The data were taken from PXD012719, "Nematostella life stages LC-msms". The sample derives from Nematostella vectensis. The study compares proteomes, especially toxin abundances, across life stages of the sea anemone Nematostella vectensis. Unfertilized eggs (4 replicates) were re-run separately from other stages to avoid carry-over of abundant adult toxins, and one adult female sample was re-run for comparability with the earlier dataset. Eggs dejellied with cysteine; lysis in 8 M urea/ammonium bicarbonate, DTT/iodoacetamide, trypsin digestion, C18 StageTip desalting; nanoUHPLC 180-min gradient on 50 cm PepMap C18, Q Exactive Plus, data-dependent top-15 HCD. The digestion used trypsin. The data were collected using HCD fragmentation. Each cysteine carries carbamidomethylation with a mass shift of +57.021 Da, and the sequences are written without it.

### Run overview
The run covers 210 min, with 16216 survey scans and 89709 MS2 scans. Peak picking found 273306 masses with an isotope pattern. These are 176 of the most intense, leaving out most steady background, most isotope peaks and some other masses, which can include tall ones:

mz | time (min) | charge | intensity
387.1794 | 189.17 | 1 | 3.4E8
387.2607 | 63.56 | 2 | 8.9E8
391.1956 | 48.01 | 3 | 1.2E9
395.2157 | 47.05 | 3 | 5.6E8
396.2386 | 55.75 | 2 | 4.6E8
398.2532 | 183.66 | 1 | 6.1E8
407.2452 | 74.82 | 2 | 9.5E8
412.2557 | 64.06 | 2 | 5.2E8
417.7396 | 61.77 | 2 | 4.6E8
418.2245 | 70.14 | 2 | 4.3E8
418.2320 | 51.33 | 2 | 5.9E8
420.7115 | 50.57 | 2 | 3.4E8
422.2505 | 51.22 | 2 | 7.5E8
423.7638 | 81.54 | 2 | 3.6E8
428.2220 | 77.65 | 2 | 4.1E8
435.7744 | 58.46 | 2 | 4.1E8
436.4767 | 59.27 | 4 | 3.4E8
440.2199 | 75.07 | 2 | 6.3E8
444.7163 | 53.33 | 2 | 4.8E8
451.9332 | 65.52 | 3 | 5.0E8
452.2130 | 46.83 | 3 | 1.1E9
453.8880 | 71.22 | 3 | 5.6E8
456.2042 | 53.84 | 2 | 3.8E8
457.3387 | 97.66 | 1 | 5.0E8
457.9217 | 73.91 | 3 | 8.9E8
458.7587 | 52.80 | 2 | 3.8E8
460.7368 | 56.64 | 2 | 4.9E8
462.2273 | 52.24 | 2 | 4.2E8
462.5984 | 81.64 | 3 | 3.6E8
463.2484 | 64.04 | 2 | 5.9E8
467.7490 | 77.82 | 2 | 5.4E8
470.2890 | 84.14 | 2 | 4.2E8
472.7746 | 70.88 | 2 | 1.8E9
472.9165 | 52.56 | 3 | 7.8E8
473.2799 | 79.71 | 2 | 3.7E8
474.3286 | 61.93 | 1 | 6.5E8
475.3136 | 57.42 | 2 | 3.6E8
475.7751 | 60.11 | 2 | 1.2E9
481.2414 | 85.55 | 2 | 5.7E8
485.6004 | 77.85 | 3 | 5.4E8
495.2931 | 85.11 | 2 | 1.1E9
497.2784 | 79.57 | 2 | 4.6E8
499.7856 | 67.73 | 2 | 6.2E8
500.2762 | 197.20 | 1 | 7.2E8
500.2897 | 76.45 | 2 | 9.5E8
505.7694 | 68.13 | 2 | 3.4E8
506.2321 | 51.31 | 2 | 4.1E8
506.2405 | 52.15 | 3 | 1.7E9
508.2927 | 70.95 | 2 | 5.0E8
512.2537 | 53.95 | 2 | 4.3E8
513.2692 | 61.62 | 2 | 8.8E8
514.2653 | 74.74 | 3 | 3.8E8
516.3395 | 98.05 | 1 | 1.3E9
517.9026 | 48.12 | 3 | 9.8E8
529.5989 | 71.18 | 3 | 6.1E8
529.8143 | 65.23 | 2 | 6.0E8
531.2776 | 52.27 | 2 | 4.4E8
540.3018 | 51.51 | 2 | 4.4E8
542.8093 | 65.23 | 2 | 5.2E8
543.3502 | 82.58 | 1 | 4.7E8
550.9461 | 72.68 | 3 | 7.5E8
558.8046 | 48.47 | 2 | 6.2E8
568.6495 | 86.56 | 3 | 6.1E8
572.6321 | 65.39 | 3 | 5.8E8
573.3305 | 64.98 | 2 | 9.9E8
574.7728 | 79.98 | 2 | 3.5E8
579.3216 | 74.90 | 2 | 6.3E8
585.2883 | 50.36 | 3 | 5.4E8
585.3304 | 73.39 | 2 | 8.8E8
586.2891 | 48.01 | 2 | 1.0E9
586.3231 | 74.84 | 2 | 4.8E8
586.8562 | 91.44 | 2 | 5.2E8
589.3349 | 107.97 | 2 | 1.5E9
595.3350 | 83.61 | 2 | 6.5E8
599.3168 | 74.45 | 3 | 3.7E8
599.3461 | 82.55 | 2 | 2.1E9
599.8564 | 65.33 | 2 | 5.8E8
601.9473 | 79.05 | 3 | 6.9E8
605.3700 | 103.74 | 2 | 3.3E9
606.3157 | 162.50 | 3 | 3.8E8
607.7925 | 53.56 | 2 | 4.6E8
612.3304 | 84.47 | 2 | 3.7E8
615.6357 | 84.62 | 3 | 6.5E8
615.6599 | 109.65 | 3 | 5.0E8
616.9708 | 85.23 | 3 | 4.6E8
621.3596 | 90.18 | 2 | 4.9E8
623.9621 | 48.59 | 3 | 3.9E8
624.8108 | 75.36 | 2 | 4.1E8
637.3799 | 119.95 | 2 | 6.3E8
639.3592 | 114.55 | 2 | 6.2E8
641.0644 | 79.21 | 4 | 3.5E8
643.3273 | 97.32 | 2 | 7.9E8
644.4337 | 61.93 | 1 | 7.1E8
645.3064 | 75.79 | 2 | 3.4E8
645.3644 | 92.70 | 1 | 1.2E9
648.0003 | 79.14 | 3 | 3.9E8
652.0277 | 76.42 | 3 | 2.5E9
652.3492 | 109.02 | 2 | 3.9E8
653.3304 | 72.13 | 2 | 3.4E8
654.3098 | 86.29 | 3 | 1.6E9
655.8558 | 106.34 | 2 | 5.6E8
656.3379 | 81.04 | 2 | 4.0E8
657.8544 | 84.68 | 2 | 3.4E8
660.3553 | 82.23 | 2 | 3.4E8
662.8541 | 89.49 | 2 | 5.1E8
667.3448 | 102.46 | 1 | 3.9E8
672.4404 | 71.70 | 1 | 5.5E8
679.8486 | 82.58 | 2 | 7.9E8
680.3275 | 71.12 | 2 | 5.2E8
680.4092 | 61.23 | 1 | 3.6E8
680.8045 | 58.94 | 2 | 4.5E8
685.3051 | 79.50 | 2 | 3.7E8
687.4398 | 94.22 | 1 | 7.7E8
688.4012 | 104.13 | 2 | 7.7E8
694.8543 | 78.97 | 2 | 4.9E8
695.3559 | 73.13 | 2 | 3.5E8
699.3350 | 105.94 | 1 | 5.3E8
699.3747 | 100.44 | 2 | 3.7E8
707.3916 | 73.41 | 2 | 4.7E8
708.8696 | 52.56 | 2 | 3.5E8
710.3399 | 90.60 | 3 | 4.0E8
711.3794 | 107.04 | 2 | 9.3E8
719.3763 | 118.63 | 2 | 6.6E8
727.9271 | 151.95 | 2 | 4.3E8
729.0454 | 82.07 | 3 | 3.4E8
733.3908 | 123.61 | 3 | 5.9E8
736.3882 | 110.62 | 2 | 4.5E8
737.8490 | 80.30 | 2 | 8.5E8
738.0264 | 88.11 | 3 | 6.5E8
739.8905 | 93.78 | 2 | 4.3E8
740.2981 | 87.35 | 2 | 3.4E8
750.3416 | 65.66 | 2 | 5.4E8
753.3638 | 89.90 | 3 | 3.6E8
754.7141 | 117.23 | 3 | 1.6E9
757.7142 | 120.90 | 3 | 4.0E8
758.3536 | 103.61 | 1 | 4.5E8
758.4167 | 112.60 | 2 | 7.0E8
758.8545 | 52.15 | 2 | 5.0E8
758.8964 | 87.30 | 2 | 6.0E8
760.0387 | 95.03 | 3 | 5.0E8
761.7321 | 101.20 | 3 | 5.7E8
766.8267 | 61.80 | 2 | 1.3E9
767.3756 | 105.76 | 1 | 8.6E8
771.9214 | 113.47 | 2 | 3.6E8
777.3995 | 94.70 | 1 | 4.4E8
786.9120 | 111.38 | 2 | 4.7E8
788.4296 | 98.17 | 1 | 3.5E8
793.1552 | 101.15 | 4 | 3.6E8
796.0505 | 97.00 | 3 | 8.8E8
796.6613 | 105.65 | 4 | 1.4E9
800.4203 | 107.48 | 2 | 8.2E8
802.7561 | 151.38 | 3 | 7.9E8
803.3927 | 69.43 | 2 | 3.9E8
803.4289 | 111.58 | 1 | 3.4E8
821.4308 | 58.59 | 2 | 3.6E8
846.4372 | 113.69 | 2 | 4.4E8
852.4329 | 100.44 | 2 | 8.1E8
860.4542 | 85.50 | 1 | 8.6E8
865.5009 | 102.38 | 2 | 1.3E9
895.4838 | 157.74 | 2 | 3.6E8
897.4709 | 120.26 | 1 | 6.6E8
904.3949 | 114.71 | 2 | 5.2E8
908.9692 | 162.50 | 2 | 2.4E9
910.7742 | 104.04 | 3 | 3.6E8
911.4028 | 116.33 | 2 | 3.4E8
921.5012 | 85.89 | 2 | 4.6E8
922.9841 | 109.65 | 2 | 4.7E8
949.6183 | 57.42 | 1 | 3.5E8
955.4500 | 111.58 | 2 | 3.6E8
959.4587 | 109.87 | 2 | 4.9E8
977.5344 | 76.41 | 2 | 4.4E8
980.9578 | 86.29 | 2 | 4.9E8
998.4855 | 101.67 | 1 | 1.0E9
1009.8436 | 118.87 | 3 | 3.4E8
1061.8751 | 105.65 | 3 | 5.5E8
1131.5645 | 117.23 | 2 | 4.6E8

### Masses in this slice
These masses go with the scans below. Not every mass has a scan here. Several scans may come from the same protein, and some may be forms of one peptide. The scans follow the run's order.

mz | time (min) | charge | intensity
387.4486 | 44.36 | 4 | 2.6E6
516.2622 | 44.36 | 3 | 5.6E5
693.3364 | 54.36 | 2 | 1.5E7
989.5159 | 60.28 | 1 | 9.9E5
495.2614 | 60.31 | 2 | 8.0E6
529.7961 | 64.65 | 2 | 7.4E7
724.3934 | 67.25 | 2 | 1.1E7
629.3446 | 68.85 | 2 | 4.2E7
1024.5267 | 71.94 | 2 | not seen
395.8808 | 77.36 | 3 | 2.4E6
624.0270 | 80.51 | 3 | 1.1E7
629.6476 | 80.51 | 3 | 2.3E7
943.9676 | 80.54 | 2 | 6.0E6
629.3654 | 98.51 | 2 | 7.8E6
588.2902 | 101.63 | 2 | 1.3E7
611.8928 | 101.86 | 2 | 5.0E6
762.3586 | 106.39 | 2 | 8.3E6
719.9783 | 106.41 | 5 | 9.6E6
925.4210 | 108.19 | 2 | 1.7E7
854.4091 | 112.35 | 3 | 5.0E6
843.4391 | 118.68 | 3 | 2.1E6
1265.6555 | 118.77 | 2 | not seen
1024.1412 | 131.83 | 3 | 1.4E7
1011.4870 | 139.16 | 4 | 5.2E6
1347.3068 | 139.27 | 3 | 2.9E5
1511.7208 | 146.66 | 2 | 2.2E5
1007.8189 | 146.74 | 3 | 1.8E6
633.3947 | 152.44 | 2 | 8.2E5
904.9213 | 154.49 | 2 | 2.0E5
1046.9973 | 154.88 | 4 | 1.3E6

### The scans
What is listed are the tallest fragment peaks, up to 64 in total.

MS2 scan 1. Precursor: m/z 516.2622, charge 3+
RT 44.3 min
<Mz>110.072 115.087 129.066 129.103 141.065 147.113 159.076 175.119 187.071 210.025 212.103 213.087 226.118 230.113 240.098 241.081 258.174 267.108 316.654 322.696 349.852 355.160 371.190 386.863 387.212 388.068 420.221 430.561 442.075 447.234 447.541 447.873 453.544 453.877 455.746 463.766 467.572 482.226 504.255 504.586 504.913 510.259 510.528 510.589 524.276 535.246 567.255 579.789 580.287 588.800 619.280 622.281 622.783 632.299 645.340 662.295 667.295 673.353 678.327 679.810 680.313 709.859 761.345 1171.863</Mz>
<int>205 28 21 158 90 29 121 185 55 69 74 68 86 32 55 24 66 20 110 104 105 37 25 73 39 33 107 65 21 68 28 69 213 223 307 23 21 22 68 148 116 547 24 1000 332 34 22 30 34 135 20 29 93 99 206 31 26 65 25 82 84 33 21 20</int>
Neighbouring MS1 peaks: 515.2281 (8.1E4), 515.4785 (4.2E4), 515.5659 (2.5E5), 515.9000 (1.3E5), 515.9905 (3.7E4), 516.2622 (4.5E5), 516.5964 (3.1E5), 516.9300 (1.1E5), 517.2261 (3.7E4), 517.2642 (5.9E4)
Peak assignments:
175.119	y1 +R
258.174	y4^2 +AIR
322.696	y5^2 +E
387.212	y6^2 +E
455.746	y7^2 +H
524.276	y8^2 +H
588.800	y9^2 +E
645.340	y10^2 +I
430.561	y10^3
709.859	y11^2 +E
371.190	b3 +QEI
447.234	y7-NH3^2
579.789	y9-H2O^2
580.287	y9-NH3^2
240.098	b2-H2O
241.081	b2-NH3
482.226	b4-H2O
619.280	b5-H2O
678.327	b11-NH3^2
230.113	a2
510.259	prec-H2O^3
510.589	prec-NH3^3
267.108	EH internal
110.072	imm. H
Top hit: QEIEHHEEAIRR, secure

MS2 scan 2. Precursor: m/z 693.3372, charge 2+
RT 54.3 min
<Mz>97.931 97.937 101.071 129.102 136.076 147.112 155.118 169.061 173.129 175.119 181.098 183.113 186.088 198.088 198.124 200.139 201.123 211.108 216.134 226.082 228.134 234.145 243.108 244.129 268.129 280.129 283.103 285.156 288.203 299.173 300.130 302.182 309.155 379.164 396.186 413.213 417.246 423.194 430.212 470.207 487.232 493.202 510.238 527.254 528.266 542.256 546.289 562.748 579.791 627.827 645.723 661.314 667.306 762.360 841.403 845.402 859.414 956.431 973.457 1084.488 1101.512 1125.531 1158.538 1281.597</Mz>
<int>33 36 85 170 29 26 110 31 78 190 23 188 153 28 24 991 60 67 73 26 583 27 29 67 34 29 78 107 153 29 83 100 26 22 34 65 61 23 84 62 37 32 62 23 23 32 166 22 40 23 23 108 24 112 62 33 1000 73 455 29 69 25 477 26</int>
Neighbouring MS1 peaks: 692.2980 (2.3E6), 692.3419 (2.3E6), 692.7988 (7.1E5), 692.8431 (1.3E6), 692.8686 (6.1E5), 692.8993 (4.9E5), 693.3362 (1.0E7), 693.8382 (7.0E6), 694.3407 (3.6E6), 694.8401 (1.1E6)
Peak assignments:
175.119	y1 +R
288.203	y2 +I
417.246	y3 +E
546.289	y4 +E
661.314	y5 +D
762.360	y6 +T
859.414	y7 +P
430.212	y7^2
973.457	y8 +N
487.232	y8^2
1101.512	y9 +Q
1158.538	y10 +G
228.134	b2 +NL
285.156	b3 +G
413.213	b4 +Q
527.254	b5 +N
841.403	y7-H2O
956.431	y8-NH3
1084.488	y9-NH3
542.256	y9-H2O^2
211.108	b2-NH3
268.129	b3-NH3
396.186	b4-NH3
200.139	a2
186.088	GQ internal
243.108	QN internal
299.173	LGQ internal
300.130	GQN internal
101.071	imm. Q
Top hit: NLGQNPTDEEIR, secure

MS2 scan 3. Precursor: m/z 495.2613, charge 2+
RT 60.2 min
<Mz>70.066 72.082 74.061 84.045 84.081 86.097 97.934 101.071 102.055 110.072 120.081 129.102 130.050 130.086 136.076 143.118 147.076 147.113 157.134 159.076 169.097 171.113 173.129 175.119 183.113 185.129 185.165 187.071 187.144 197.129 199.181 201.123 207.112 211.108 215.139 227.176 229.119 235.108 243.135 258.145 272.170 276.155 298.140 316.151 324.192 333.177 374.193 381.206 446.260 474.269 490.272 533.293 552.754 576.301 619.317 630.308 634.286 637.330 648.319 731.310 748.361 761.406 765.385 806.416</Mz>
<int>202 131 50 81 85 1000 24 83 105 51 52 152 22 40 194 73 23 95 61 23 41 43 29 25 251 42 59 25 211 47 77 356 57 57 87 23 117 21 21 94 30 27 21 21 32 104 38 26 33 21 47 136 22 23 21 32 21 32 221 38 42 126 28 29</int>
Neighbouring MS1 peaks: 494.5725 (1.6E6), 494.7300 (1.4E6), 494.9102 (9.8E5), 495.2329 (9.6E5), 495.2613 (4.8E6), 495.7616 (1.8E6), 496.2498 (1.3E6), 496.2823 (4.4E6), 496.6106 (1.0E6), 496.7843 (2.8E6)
Peak assignments:
147.113	y1 +K
276.155	y2 +E
333.177	y3 +G
446.260	y4 +L
533.293	y5 +S
648.319	y6 +D
761.406	y7 +L
381.206	y7^2
229.119	b2 +EV
129.102	y1-H2O
130.086	y1-NH3
258.145	y2-H2O
316.151	y3-NH3
630.308	y6-H2O
211.108	b2-H2O
324.192	b3-H2O
102.055	a1
201.123	a2
143.118	LG-CO internal
159.076	GE-CO internal
171.113	LG internal
187.071	GE internal
72.082	imm. V
84.045	imm. E-H2O
84.081	imm. K-NH3
86.097	imm. L/I
Top hit: EVLDSLGEK, secure

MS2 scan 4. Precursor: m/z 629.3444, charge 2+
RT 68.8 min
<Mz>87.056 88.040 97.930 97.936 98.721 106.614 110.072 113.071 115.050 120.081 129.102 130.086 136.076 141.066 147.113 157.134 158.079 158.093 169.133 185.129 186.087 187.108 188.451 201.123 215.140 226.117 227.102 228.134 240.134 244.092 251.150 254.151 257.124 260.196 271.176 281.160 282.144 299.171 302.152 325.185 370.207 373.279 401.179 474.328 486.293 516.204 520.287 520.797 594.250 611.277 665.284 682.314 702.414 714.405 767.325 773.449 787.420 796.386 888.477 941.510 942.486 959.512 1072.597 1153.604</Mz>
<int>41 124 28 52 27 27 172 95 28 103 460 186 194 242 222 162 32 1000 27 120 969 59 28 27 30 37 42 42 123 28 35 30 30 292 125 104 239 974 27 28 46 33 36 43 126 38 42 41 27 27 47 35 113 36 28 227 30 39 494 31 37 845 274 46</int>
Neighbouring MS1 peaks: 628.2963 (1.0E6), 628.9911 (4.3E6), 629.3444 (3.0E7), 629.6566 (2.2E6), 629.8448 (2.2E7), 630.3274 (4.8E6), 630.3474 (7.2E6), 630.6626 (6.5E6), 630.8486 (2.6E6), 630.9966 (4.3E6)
Peak assignments: nothing assigned
Top hit: unidentified

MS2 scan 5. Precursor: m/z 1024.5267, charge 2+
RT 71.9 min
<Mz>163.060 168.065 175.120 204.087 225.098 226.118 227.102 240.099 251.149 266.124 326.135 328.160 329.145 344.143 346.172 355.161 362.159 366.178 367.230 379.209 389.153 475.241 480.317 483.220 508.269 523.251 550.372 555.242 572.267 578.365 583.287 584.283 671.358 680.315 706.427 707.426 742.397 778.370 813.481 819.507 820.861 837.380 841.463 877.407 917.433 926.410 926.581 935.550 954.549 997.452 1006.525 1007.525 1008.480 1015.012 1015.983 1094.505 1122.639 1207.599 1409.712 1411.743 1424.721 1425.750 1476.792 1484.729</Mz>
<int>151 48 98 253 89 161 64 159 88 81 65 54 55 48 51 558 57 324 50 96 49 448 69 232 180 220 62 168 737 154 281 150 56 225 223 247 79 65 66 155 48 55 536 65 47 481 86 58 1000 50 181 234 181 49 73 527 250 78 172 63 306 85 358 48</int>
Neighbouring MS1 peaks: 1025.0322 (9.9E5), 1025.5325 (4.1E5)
Peak assignments:
346.172	y3 +QQA
572.267	y5 +PE
926.410	y8 +PQE
997.452	y9 +A
1094.505	y10 +P
1207.599	y11 +I
225.098	b2 +HS
362.159	b3 +H
475.241	b4 +L
671.358	b6 +PV
742.397	b7 +A
841.463	b8 +V
954.549	b9 +I
1122.639	b11 +PA
1476.792	b14 +PQE
328.160	y3-H2O
329.145	y3-NH3
555.242	y5-NH3
344.143	b3-H2O
226.118	PQ internal
227.102	EP internal
251.149	HL internal
355.161	PQE internal
367.230	PVAV internal
480.317	PVAVI internal
483.220	PEQQ internal
523.251	PAPQE internal
Top hit: HSHLPVAVIPAPQEPEQQA, secure

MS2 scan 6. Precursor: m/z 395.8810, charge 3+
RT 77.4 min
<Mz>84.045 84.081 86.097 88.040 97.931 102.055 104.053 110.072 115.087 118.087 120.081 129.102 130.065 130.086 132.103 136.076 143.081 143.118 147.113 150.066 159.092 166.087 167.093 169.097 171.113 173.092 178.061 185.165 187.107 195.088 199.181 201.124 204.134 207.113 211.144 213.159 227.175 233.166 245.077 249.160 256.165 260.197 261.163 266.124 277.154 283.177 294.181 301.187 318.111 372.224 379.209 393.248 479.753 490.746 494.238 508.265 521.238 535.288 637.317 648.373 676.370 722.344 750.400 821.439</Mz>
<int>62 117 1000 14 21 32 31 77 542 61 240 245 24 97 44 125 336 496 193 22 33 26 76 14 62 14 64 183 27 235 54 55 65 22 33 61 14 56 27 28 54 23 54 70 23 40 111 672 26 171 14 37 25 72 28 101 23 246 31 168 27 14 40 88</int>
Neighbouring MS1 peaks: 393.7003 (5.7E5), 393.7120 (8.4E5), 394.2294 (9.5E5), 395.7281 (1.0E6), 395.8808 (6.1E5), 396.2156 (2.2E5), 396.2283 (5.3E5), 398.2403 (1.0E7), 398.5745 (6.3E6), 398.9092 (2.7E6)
Peak assignments:
147.113	y1 +K
294.181	y2 +F
393.248	y3 +V
637.317	y5 +DE
750.400	y6 +L
821.439	y7 +A
479.753	y8^2 +H
508.265	y9^2 +G
171.113	b2 +GL
129.102	y1-H2O
130.086	y1-NH3
277.154	y2-NH3
143.118	a2
266.124	GHA internal
379.209	LGHA internal
84.045	imm. E-H2O
84.081	imm. K-NH3
86.097	imm. L/I
88.040	imm. D
102.055	imm. E
110.072	imm. H
120.081	imm. F
Top hit: GLGHALDEVFK, secure

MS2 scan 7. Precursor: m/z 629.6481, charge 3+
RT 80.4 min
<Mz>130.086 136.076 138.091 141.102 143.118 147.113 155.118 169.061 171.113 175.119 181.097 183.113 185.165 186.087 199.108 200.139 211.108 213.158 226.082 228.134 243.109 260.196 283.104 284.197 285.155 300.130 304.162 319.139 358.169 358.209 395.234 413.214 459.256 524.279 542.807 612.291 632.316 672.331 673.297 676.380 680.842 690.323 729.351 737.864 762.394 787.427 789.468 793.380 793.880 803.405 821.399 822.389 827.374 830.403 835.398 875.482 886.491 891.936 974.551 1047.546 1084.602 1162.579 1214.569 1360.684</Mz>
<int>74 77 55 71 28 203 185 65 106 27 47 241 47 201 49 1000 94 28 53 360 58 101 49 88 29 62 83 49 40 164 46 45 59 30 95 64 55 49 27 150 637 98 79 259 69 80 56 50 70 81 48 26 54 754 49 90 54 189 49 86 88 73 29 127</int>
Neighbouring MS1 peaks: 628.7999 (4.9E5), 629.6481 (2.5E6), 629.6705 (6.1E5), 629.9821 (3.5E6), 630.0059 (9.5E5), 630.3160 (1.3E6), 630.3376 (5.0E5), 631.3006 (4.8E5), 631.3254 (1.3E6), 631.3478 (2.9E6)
Relative to scan 2, the neutral mass is about 501.26 Da heavier. Shared peaks include scan 2's b2, b3 and b4. Shifted by that mass: that scan's y1 to 676.380 (y5 here), y2 to 789.468 (y6 here), y4 to 1047.546 (y8 here), y5 to 1162.579 (y9 here), y7 to 1360.684 (y11 here).
Peak assignments:
147.113	y1 +K
260.196	y2 +I
676.380	y5 +REM
789.468	y6 +I
395.234	y6^2
1047.546	y8 +EE
524.279	y8^2
1162.579	y9 +D
632.316	y10^2 +T
1360.684	y11 +P
680.842	y11^2
737.864	y12^2 +N
830.403	y14^2 +GQ
228.134	b2 +NL
285.155	b3 +G
413.214	b4 +Q
130.086	y1-NH3
672.331	y11-NH3^2
729.351	y12-NH3^2
793.380	y13-NH3^2
821.399	y14-H2O^2
211.108	b2-NH3
200.139	a2
143.118	LG-CO internal
171.113	LG internal
181.097	PT-H2O internal
186.087	GQ internal
199.108	PT internal
243.109	QN internal
300.130	GQN internal
793.880	y13-NH3^2 13C
Top hit: NLGQNPTDEEIREMIK, secure

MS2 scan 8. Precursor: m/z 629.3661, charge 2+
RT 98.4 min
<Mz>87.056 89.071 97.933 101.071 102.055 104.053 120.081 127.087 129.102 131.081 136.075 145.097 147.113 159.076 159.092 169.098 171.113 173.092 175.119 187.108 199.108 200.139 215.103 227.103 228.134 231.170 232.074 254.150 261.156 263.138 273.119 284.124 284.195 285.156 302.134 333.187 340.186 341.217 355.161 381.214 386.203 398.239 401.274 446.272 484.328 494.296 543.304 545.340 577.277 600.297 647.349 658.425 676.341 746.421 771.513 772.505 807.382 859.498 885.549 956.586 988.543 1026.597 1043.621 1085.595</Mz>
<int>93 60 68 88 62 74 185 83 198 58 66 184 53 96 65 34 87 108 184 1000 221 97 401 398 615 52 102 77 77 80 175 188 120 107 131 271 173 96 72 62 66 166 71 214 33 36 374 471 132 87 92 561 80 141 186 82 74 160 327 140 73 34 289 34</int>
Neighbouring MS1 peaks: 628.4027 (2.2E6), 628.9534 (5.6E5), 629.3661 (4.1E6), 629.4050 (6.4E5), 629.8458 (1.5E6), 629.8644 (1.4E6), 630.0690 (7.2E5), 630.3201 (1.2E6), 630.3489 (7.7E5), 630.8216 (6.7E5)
Peak assignments:
175.119	y1 +R
333.187	y3 +GT
446.272	y4 +L
545.340	y5 +V
658.425	y6 +I
771.513	y7 +L
885.549	y8 +N
956.586	y9 +A
1043.621	y10 +S
215.103	b2 +DV
302.134	b3 +S
600.297	b6 +ANL
1026.597	y10-NH3
284.124	b3-H2O
355.161	b4-H2O
187.108	a2
131.081	SA-CO internal
159.076	SA internal
171.113	LG internal
200.139	NL-CO internal
228.134	NL internal
273.119	SAN internal
341.217	NLI internal
386.203	SANL internal
87.056	imm. N
Top hit: DVSANLIVLGTR, probable

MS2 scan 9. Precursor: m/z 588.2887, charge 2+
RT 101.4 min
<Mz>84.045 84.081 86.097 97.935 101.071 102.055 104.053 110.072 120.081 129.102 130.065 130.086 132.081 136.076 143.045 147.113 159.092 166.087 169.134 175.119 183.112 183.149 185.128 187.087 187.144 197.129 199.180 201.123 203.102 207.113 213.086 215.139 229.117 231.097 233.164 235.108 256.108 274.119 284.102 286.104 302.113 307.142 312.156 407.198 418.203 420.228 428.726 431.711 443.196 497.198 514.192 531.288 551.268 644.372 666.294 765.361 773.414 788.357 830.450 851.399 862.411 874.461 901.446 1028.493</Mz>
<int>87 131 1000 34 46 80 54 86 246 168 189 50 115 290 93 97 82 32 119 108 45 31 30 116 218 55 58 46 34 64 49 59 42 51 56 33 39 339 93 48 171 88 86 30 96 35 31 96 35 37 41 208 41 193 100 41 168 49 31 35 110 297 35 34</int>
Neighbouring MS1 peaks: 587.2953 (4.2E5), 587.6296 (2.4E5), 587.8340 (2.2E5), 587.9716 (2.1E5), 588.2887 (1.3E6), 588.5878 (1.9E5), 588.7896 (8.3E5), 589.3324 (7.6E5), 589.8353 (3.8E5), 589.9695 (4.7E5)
Peak assignments:
175.119	y1 +R
418.203	y3 +NE
531.288	y4 +I
644.372	y5 +I
773.414	y6 +E
874.461	y7 +T
302.113	b2 +DW
428.726	y7-H2O^2
284.102	b2-H2O
514.192	b4-H2O
274.119	a2
203.102	TE-CO internal
213.086	TE-H2O internal
231.097	TE internal
84.045	imm. E-H2O
86.097	imm. L/I
102.055	imm. E
159.092	imm. W
Top hit: DWTEIINER, secure

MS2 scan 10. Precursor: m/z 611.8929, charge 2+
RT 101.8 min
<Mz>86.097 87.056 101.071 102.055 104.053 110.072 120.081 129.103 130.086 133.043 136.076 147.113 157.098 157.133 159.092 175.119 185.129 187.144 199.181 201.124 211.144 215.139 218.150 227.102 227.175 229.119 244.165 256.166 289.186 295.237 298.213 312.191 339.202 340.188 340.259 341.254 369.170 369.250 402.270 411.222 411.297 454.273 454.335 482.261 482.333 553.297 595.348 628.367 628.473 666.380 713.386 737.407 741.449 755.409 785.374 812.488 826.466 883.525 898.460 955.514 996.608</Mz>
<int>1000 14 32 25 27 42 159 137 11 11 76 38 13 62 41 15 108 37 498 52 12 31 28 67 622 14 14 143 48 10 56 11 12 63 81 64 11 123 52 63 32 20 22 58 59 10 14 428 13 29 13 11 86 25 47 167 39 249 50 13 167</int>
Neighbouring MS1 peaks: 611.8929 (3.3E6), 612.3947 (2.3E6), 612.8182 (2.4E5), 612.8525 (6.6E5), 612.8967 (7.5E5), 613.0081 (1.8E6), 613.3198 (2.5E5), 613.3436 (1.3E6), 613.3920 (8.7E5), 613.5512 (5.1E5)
Peak assignments:
147.113	y1 +K
218.150	y2 +A
289.186	y3 +A
402.270	y4 +I
628.367	y6 +PE
741.449	y7 +I
812.488	y8 +A
883.525	y9 +A
996.608	y10 +I
227.175	b2 +IL
340.259	b3 +I
411.297	b4 +A
482.333	b5 +A
129.103	y1-H2O
130.086	y1-NH3
201.124	y2-NH3
199.181	a2
454.335	a5
157.133	IA-CO internal
185.129	IA internal
211.144	IP internal
227.102	PE internal
256.166	IAA internal
298.213	LIA internal
340.188	IPE internal
369.250	LIAA internal
411.222	AIPE internal
482.261	PEIAA internal
86.097	imm. L/I
102.055	imm. E
Top hit: ILIAAIPEIAAK, secure

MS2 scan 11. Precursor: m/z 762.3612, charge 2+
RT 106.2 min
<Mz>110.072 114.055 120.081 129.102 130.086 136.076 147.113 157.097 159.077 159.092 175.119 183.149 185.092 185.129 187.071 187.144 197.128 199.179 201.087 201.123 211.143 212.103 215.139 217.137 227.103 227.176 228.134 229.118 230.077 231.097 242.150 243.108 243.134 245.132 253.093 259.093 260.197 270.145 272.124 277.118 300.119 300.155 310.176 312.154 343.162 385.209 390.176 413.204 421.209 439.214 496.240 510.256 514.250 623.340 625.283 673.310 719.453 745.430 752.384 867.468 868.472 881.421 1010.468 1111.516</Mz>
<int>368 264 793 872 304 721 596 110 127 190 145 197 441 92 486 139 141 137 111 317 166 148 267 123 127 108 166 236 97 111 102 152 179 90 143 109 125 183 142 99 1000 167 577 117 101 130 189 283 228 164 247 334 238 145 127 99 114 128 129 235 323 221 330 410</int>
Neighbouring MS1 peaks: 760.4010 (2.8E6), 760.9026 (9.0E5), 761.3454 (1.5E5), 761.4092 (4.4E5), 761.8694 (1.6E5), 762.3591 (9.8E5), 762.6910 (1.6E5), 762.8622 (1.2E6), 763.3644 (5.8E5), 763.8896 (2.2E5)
Peak assignments:
147.113	y1 +K
310.176	y2 +Y
439.214	y3 +E
510.256	y4 +A
623.340	y5 +I
752.384	y6 +E
881.421	y7 +E
1010.468	y8 +E
1111.516	y9 +T
114.055	b1 +[Acetyl]-A
185.092	b2 +A
300.119	b3 +D
413.204	b4 +L
514.250	b5 +T
129.102	y1-H2O
130.086	y1-NH3
421.209	y3-H2O
496.240	b5-H2O
625.283	b6-H2O
157.097	a2
272.124	a3
385.209	a4
159.077	AD-CO internal
185.129	IA internal
187.071	AD internal
187.144	LT-CO internal
197.128	LT-H2O internal
201.087	AE internal
201.123	DL-CO internal
215.139	LT internal
229.118	DL internal
231.097	TE internal
243.134	EI internal
259.093	EE internal
300.155	ADL internal
136.076	imm. Y
Top hit: [Acetyl]-AADLTEEEIAEYK, secure

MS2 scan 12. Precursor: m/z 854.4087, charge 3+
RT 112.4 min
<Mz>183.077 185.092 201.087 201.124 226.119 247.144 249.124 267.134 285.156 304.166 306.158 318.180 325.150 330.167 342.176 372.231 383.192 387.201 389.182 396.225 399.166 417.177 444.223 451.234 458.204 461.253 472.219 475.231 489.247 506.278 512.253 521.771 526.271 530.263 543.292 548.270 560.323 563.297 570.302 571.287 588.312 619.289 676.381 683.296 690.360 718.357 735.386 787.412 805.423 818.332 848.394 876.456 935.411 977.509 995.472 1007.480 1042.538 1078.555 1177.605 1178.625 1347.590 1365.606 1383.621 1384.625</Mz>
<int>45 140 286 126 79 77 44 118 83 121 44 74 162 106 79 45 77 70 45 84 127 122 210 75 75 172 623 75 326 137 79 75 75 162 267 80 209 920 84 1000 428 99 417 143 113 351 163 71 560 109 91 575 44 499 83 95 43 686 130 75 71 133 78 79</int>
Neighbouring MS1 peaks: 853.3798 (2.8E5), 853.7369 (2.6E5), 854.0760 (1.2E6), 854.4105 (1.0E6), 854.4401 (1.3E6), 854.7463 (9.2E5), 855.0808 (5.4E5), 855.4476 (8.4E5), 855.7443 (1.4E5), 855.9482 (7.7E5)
Peak assignments:
306.158	y2 +MR
506.278	y4 +TV
563.297	y5 +G
676.381	y6 +L
805.423	y7 +E
876.456	y8 +A
977.509	y9 +T
1078.555	y10 +T
201.087	b2 +EA
548.270	b5 +FSL
489.247	y4-NH3
787.412	y7-H2O
183.077	b2-H2O
417.177	b4-H2O
530.263	b5-H2O
1365.606	b13-H2O
683.296	b13-H2O^2
848.394	prec-NH3^3
201.124	SL internal
389.182	GTVM internal
Top hit: EAFSLFDKDGDGTVTTAELGTVMR via the M+1 peak, probable

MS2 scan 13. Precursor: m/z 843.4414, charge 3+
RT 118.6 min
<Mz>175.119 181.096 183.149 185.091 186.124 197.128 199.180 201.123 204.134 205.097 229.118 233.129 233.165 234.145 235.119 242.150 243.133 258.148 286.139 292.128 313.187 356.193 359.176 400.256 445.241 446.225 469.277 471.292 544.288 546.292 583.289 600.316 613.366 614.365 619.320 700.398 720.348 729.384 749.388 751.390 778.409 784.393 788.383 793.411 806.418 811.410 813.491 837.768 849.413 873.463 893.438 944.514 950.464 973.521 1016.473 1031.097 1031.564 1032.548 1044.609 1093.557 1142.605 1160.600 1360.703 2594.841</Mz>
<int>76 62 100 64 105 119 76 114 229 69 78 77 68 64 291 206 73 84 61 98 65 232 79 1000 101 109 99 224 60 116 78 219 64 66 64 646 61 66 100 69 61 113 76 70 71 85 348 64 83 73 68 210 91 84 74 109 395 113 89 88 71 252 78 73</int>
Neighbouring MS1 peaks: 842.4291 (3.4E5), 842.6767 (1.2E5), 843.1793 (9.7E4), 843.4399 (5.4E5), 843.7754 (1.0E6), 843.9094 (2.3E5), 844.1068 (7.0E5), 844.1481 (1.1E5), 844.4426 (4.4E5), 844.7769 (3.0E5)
Peak assignments:
204.134	y2 +GK
400.256	y4 +PV
471.292	y5 +A
613.366	y7 +AA
700.398	y8 +S
813.491	y9 +I
944.514	y10 +M
1031.564	y11 +S
1160.600	y12 +E
1360.703	y14 +SL
235.119	b2 +HP
749.388	b13^2
186.124	y2-H2O
544.288	b5-H2O
950.464	b8-H2O
619.320	b11-H2O^2
784.393	b14-NH3^2
849.413	b15-H2O^2
837.768	prec-NH3^3
197.128	PV internal
201.123	LS internal
229.118	DL internal
243.133	LE internal
Top hit: HPLVDKYDLSSLESMISAAAPVGK, probable

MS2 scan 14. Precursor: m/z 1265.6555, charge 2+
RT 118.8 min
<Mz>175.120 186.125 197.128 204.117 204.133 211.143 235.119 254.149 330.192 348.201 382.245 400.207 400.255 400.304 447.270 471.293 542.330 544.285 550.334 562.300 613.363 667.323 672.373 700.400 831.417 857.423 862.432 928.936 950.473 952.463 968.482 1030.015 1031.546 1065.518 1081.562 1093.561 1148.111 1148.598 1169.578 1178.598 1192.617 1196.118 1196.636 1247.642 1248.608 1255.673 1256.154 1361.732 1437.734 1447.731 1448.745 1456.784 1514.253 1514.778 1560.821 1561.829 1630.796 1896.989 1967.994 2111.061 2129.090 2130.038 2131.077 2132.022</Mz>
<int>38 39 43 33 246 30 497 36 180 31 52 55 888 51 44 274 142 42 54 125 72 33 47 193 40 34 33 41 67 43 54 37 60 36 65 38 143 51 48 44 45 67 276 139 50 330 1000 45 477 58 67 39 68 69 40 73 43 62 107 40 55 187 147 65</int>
Peak assignments:
204.133	y2 +GK
400.255	y4 +PV
471.293	y5 +A
542.330	y6 +A
613.363	y7 +A
700.400	y8 +S
1148.598	y22^2
235.119	b2 +HP
348.201	b3 +L
447.270	b4 +V
562.300	b5 +D
968.482	b8 +KYD
1081.562	b9 +L
2131.077	b20
1192.617	b23^2 +PVG
186.125	y2-H2O
382.245	y4-H2O
330.192	b3-H2O
544.285	b5-H2O
672.373	b6-H2O
950.473	b8-H2O
857.423	b15-H2O^2
197.128	PV internal
211.143	PL internal
254.149	PVG internal
Top hit: HPLVDKYDLSSLESM[Oxidation]VSAAAPVGK, probable

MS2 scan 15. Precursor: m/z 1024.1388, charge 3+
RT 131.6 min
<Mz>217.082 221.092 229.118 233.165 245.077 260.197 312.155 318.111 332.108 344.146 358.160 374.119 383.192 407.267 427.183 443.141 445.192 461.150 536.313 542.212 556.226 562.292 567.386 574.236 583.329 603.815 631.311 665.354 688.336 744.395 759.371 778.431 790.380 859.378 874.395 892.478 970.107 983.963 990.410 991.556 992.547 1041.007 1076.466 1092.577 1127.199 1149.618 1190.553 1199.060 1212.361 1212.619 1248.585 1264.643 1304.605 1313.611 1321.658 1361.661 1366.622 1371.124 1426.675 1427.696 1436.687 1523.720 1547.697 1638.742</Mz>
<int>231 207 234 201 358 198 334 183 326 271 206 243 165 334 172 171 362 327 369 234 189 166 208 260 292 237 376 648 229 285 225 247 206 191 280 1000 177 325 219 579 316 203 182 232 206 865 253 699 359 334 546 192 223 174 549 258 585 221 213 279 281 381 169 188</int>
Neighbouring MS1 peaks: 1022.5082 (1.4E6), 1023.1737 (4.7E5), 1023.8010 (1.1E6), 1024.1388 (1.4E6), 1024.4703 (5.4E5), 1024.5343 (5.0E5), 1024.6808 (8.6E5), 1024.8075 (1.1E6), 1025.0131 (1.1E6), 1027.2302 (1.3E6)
Peak assignments:
260.197	y2 +IK
407.267	y3 +F
536.313	y4 +E
665.354	y5 +E
778.431	y6 +I
892.478	y7 +N
991.556	y8 +V
1092.577	y9 +T
1149.618	y10 +G
1264.643	y11 +D
1321.658	y12 +G
1436.687	y13 +D
1523.720	y14 +S
1638.742	y15 +D
983.963	y18^2 +KEA
1199.060	y22^2
1248.585	y23^2 +V
445.192	b4
574.236	b5 +E
859.378	b8 +VGE
990.410	b9 +M
1190.553	y22-NH3^2
1304.605	y24-NH3^2
312.155	b3-H2O
427.183	b4-H2O
556.226	b5-H2O
217.082	SE internal
229.118	EV internal
245.077	ED internal
318.111	GEM internal
332.108	SED internal
344.146	DEV internal
374.119	EDE internal
461.150	SEDE internal
Top hit: LSEDEVGEMIKEADSDGDGTVNIEEFIK via the M+1 peak, secure

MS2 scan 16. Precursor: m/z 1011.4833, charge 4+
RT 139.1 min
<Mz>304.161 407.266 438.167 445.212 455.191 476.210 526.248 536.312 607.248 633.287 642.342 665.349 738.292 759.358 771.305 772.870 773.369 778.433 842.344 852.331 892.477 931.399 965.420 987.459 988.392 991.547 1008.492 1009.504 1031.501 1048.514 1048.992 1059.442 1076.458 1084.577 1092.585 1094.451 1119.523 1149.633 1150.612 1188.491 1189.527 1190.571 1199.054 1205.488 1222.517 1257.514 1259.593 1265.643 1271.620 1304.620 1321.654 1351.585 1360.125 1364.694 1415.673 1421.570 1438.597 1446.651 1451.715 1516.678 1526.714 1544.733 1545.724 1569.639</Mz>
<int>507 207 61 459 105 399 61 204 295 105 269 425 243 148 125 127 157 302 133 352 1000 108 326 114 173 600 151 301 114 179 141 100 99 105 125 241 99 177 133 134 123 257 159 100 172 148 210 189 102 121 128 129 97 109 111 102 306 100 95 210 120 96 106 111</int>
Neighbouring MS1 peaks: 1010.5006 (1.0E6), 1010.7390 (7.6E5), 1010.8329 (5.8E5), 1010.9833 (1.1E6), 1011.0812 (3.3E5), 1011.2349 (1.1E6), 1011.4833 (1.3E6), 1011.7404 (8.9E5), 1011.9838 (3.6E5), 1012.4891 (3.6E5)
Peak assignments:
407.266	y3 +FIK
536.312	y4 +E
665.349	y5 +E
778.433	y6 +I
892.477	y7 +N
991.547	y8 +V
1092.585	y9 +T
1149.633	y10 +G
1321.654	y12 +GD
1199.054	y22^2
1084.577	b10
1415.673	b13 +SED
1544.733	b14 +E
772.870	b14^2
1360.125	b25^2
1304.620	y12-NH3
1031.501	y19-H2O^2
526.248	b5-H2O
1526.714	b14-H2O
1516.678	b29-NH3^2
773.369	b14^2 13C
1545.724	b14 13C
Top hit: EVLDSLGEKLSEDEVGEMIKEADSDGDGTVNIEEFIK via the M+3 peak, probable

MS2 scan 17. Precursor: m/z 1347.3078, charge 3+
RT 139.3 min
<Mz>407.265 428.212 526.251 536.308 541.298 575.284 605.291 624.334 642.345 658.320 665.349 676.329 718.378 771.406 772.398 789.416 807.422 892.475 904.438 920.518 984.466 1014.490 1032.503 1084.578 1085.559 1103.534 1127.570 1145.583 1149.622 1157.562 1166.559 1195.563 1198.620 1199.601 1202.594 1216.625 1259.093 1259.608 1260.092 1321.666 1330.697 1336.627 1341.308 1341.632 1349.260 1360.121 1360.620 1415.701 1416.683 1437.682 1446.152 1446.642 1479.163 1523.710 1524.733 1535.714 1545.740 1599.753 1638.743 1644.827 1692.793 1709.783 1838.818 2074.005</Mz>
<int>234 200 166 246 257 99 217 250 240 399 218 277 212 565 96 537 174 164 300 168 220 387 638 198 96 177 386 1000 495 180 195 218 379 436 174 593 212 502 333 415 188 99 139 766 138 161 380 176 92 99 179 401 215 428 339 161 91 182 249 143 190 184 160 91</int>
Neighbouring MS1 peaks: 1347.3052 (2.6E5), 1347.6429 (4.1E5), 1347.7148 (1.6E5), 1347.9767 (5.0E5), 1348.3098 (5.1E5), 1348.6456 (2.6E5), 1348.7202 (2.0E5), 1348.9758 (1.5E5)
Peak assignments:
407.265	y3 +FIK
536.308	y4 +E
665.349	y5 +E
892.475	y7 +NI
1149.622	y10 +GTV
1321.666	y12 +GD
1523.710	y14 +SD
1638.743	y15 +D
1709.783	y16 +A
1838.818	y17 +E
1084.578	b10
1415.701	b13 +SED
2074.005	b19
1259.093	b23^2
1360.121	b25^2 +SD
1446.152	b27^2 +GD
526.251	b5-H2O
1157.562	b21-NH3^2
1341.308	prec-H2O^3
1341.632	prec-NH3^3
1360.620	b25^2 13C
1446.642	b27^2 13C
Top hit: EVLDSLGEKLSEDEVGEMIKEADSDGDGTVNIEEFIK, probable

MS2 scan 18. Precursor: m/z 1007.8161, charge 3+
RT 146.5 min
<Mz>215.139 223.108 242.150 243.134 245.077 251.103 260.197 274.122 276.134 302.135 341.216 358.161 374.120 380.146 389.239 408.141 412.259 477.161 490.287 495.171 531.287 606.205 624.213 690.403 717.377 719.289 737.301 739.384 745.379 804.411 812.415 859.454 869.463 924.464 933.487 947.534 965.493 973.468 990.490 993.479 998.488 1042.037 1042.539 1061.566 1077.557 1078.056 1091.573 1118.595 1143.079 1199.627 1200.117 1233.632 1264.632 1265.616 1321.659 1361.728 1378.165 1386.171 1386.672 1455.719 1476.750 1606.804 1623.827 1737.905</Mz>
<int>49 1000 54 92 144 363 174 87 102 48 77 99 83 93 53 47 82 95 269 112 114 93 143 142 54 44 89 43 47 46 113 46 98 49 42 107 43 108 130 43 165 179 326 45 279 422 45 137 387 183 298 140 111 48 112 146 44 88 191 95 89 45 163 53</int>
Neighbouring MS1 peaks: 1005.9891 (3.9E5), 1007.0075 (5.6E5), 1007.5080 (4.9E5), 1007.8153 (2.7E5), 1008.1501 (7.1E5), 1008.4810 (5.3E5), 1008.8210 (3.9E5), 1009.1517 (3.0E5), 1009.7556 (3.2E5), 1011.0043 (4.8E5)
Peak assignments:
260.197	y2 +LK
389.239	y3 +E
490.287	y4 +T
690.403	y6 +TV
947.534	y9 +GSI
531.287	y10^2 +N
1118.595	y11 +G
1233.632	y12 +D
1361.728	y13 +K
1476.750	y14 +D
1623.827	y15 +F
812.415	y15^2
1042.037	y19^2
1077.557	y20^2 +A
1143.079	y21^2 +M
1199.627	y22^2 +L
1321.659	y24^2 +DE
1386.171	y25^2 +E
251.103	b2 +SY
380.146	b3 +E
495.171	b4 +D
624.213	b5 +E
737.301	b6 +L
1606.804	y15-NH3
924.464	y17-NH3^2
477.161	b4-H2O
606.205	b5-H2O
719.289	b6-H2O
223.108	a2
215.139	IT internal
242.150	QI internal
243.134	EL internal
245.077	ED internal
274.122	MAA internal
276.134	FQ internal
358.161	DEL internal
374.120	EDE internal
408.141	YED internal
1042.539	y19^2 13C
1078.056	y20^2 13C
1386.672	y25^2 13C
Top hit: SYEDELMAAFQIFDKDGNGSITVTELK, secure

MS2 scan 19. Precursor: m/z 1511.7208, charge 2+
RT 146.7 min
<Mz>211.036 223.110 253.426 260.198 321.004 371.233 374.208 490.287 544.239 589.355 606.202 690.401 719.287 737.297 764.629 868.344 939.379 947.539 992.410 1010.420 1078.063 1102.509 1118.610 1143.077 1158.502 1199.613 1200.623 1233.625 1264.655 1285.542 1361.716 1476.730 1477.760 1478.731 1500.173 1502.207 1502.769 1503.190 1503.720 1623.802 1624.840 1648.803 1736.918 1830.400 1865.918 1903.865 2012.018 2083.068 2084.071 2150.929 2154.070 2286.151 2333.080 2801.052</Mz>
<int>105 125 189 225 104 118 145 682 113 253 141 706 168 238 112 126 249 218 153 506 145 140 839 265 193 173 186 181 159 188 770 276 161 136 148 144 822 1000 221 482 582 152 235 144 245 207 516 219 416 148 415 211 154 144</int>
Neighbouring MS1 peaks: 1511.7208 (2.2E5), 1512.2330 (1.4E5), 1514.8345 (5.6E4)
Peak assignments:
260.198	y2 +LK
490.287	y4 +TE
589.355	y5 +V
690.401	y6 +T
947.539	y9 +GSI
1118.610	y11 +GN
1233.625	y12 +D
1361.716	y13 +K
1476.730	y14 +D
1623.802	y15 +F
1736.918	y16 +I
2012.018	y18 +FQ
2083.068	y19 +A
2154.070	y20 +A
1143.077	y21^2 +M
1199.613	y22^2 +L
737.297	b6
868.344	b7 +M
939.379	b8 +A
1010.420	b9 +A
1285.542	b11 +FQ
1903.865	b16
371.233	y3-H2O
606.202	b5-H2O
719.287	b6-H2O
992.410	b9-H2O
223.110	a2
1502.207	prec-H2O^2
2084.071	y19 13C
Top hit: SYEDELMAAFQIFDKDGNGSITVTELK via the M+1 peak, secure

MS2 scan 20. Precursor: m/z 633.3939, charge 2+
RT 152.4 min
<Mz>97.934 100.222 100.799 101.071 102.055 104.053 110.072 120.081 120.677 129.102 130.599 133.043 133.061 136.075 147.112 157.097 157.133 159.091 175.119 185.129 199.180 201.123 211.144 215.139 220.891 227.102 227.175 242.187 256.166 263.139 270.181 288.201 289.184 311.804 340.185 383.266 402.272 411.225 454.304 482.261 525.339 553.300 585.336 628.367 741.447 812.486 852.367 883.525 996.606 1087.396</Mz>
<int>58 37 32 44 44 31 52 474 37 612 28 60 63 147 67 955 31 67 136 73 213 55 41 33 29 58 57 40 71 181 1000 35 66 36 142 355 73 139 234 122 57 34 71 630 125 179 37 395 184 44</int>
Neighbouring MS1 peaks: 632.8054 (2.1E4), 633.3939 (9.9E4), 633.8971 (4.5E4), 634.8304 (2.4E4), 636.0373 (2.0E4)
Compared with scan 10, the neutral mass is about 43.00 Da heavier. Recurring here: that scan's y1, y3, y4, y6, y7, y8, y9 and y10. Moved by the same mass: that scan's b2 to 270.181, b3 to 383.266, b4 to 454.304, b5 to 525.339.
Peak assignments:
147.112	y1 +K
289.184	y3 +AA
402.272	y4 +I
628.367	y6 +PE
741.447	y7 +I
812.486	y8 +A
883.525	y9 +A
996.606	y10 +I
157.097	b1 +[Carbamyl]-I
270.181	b2 +L
383.266	b3 +I
454.304	b4 +A
525.339	b5 +A
201.123	y2-NH3
129.102	a1
242.187	a2
157.133	IA-CO internal
185.129	IA internal
199.180	LI-CO internal
211.144	IP internal
227.102	PE internal
227.175	LI internal
256.166	IAA internal
340.185	IPE internal
411.225	AIPE internal
482.261	PEIAA internal
102.055	imm. E
Top hit: [Carbamyl]-ILIAAIPEIAAK, probable

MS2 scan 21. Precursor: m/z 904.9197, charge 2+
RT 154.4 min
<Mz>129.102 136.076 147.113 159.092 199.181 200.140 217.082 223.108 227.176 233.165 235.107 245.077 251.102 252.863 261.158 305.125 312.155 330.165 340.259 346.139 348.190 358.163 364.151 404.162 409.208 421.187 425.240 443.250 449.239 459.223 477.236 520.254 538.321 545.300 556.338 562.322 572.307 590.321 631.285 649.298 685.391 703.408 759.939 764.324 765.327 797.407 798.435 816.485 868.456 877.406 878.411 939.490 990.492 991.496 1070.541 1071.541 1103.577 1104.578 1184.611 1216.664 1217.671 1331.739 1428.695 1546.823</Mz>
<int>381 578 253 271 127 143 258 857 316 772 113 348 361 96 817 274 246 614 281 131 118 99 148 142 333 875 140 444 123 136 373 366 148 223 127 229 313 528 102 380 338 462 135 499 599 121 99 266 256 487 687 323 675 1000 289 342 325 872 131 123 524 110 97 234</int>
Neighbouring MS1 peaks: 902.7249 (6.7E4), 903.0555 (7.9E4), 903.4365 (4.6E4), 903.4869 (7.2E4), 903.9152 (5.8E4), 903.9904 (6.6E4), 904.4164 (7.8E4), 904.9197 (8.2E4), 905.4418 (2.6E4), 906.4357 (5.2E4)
Peak assignments:
147.113	y1 +K
409.208	y3 +FD
868.456	y7
939.490	y8 +A
1070.541	y9 +M
251.102	b2 +SY
129.102	y1-H2O
223.108	a2
136.076	imm. Y
1071.541	y9 13C
Top hit: SYEDELMAAFQIFDK via the M+2 peak, probable

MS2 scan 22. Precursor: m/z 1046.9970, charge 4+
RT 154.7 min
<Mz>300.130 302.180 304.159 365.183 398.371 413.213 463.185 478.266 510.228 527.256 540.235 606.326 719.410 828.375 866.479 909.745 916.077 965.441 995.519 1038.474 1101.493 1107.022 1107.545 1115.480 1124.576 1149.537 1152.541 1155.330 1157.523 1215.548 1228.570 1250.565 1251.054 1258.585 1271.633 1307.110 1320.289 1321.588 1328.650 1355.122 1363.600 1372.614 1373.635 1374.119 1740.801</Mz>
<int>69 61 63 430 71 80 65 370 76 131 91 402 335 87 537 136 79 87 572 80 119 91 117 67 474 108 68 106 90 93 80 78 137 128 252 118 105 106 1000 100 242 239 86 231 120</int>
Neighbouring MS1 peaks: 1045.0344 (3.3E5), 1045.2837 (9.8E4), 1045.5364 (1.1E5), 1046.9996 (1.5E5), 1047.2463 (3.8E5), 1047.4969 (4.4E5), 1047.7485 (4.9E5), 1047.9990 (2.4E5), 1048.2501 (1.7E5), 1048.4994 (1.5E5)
Peak assignments:
365.183	y3 +MSK
478.266	y4 +L
606.326	y5 +Q
719.410	y6 +L
866.479	y7 +F
995.519	y8 +E
1271.633	y10 +FE
1328.650	y11 +G
413.213	b4
527.256	b5 +N
1740.801	b15
1228.570	b21^2
1372.614	b25^2
1107.545	y9-NH3
510.228	b5-NH3
1363.600	b25-H2O^2
300.130	GQN internal
Top hit: NLGQNPTDEEIREMIKEVDEDGSGSIGFEEFLQLMSK, probable

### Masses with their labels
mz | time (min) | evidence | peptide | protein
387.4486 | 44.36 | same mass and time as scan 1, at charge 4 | QEIEHHEEAIRR | ATP synthase F1 subunit epsilon (A7SS84)
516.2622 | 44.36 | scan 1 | QEIEHHEEAIRR | ATP synthase F1 subunit epsilon (A7SS84)
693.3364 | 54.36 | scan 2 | NLGQNPTDEEIR | EF-hand domain-containing protein (A7SRU7)
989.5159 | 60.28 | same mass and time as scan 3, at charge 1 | EVLDSLGEK | EF-hand domain-containing protein (A7SRU7)
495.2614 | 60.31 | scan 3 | EVLDSLGEK | EF-hand domain-containing protein (A7SRU7)
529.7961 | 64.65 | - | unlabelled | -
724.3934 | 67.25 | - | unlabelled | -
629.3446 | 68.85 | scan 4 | unlabelled | -
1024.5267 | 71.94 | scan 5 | HSHLPVAVIPAPQEPEQQA | UspA domain-containing protein (A7ST34)
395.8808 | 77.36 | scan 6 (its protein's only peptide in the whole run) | GLGHALDEVFK | VWFA domain-containing protein (A8DWJ1) (rests on one peptide)
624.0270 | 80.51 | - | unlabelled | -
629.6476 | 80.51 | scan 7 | NLGQNPTDEEIREMIK | EF-hand domain-containing protein (A7SRU7)
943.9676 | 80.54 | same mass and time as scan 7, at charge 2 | NLGQNPTDEEIREMIK | EF-hand domain-containing protein (A7SRU7)
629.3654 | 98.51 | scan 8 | DVSANLIVLGTR | UspA domain-containing protein (A7ST34)
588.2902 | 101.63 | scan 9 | DWTEIINER | v1g214799
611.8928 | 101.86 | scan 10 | ILIAAIPEIAAK | v1g214799
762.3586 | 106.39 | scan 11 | [Acetyl]-AADLTEEEIAEYK | EF-hand domain-containing protein (A7SRU7)
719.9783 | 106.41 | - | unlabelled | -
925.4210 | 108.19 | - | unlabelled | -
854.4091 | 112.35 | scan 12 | EAFSLFDKDGDGTVTTAELGTVMR via the M+1 peak | EF-hand domain-containing protein (A7SRU7)
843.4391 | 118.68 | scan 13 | HPLVDKYDLSSLESMISAAAPVGK | Luciferin 4-monooxygenase (A7SDT0)
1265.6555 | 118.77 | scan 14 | HPLVDKYDLSSLESM[Oxidation]VSAAAPVGK | a variant or close relative of Luciferin 4-monooxygenase (A7SDT0)
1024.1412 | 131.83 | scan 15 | LSEDEVGEMIKEADSDGDGTVNIEEFIK via the M+1 peak | EF-hand domain-containing protein (A7SRU7)
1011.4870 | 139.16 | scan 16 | EVLDSLGEKLSEDEVGEMIKEADSDGDGTVNIEEFIK via the M+3 peak | EF-hand domain-containing protein (A7SRU7)
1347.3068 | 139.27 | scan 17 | EVLDSLGEKLSEDEVGEMIKEADSDGDGTVNIEEFIK | EF-hand domain-containing protein (A7SRU7)
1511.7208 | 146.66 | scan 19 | SYEDELMAAFQIFDKDGNGSITVTELK via the M+1 peak | EF-hand domain-containing protein (A7SRU7)
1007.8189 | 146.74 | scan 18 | SYEDELMAAFQIFDKDGNGSITVTELK | EF-hand domain-containing protein (A7SRU7)
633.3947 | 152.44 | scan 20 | [Carbamyl]-ILIAAIPEIAAK | v1g214799
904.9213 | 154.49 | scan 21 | SYEDELMAAFQIFDK via the M+2 peak | EF-hand domain-containing protein (A7SRU7)
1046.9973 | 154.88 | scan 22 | NLGQNPTDEEIREMIKEVDEDGSGSIGFEEFLQLMSK | EF-hand domain-containing protein (A7SRU7)

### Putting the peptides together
- Scans 2, 3, 7, 11, 12, 15, 16, 17, 18, 19, 21 and 22: 10 peptides of EF-hand domain-containing protein (NEMVEDRAFT_v1g216465, A7SRU7). These scans cover residues 2-75 and 81-144 of its 153 residues.
- Scans 5 and 8: 2 peptides of UspA domain-containing protein (NEMVEDRAFT_v1g130660, A7ST34). These scans cover residues 110-121 and 141-159 of its 159 residues.
- Scans 9, 10 and 20: 2 peptides of S-methyl-5'-thioadenosine phosphorylase (v1g214799, A7SN31). These scans cover residues 246-266 of its 298 residues.
- Scans 13 and 14: 2 peptides of Luciferin 4-monooxygenase (NEMVEDRAFT_v1g114506, A7SDT0) or of its close relatives.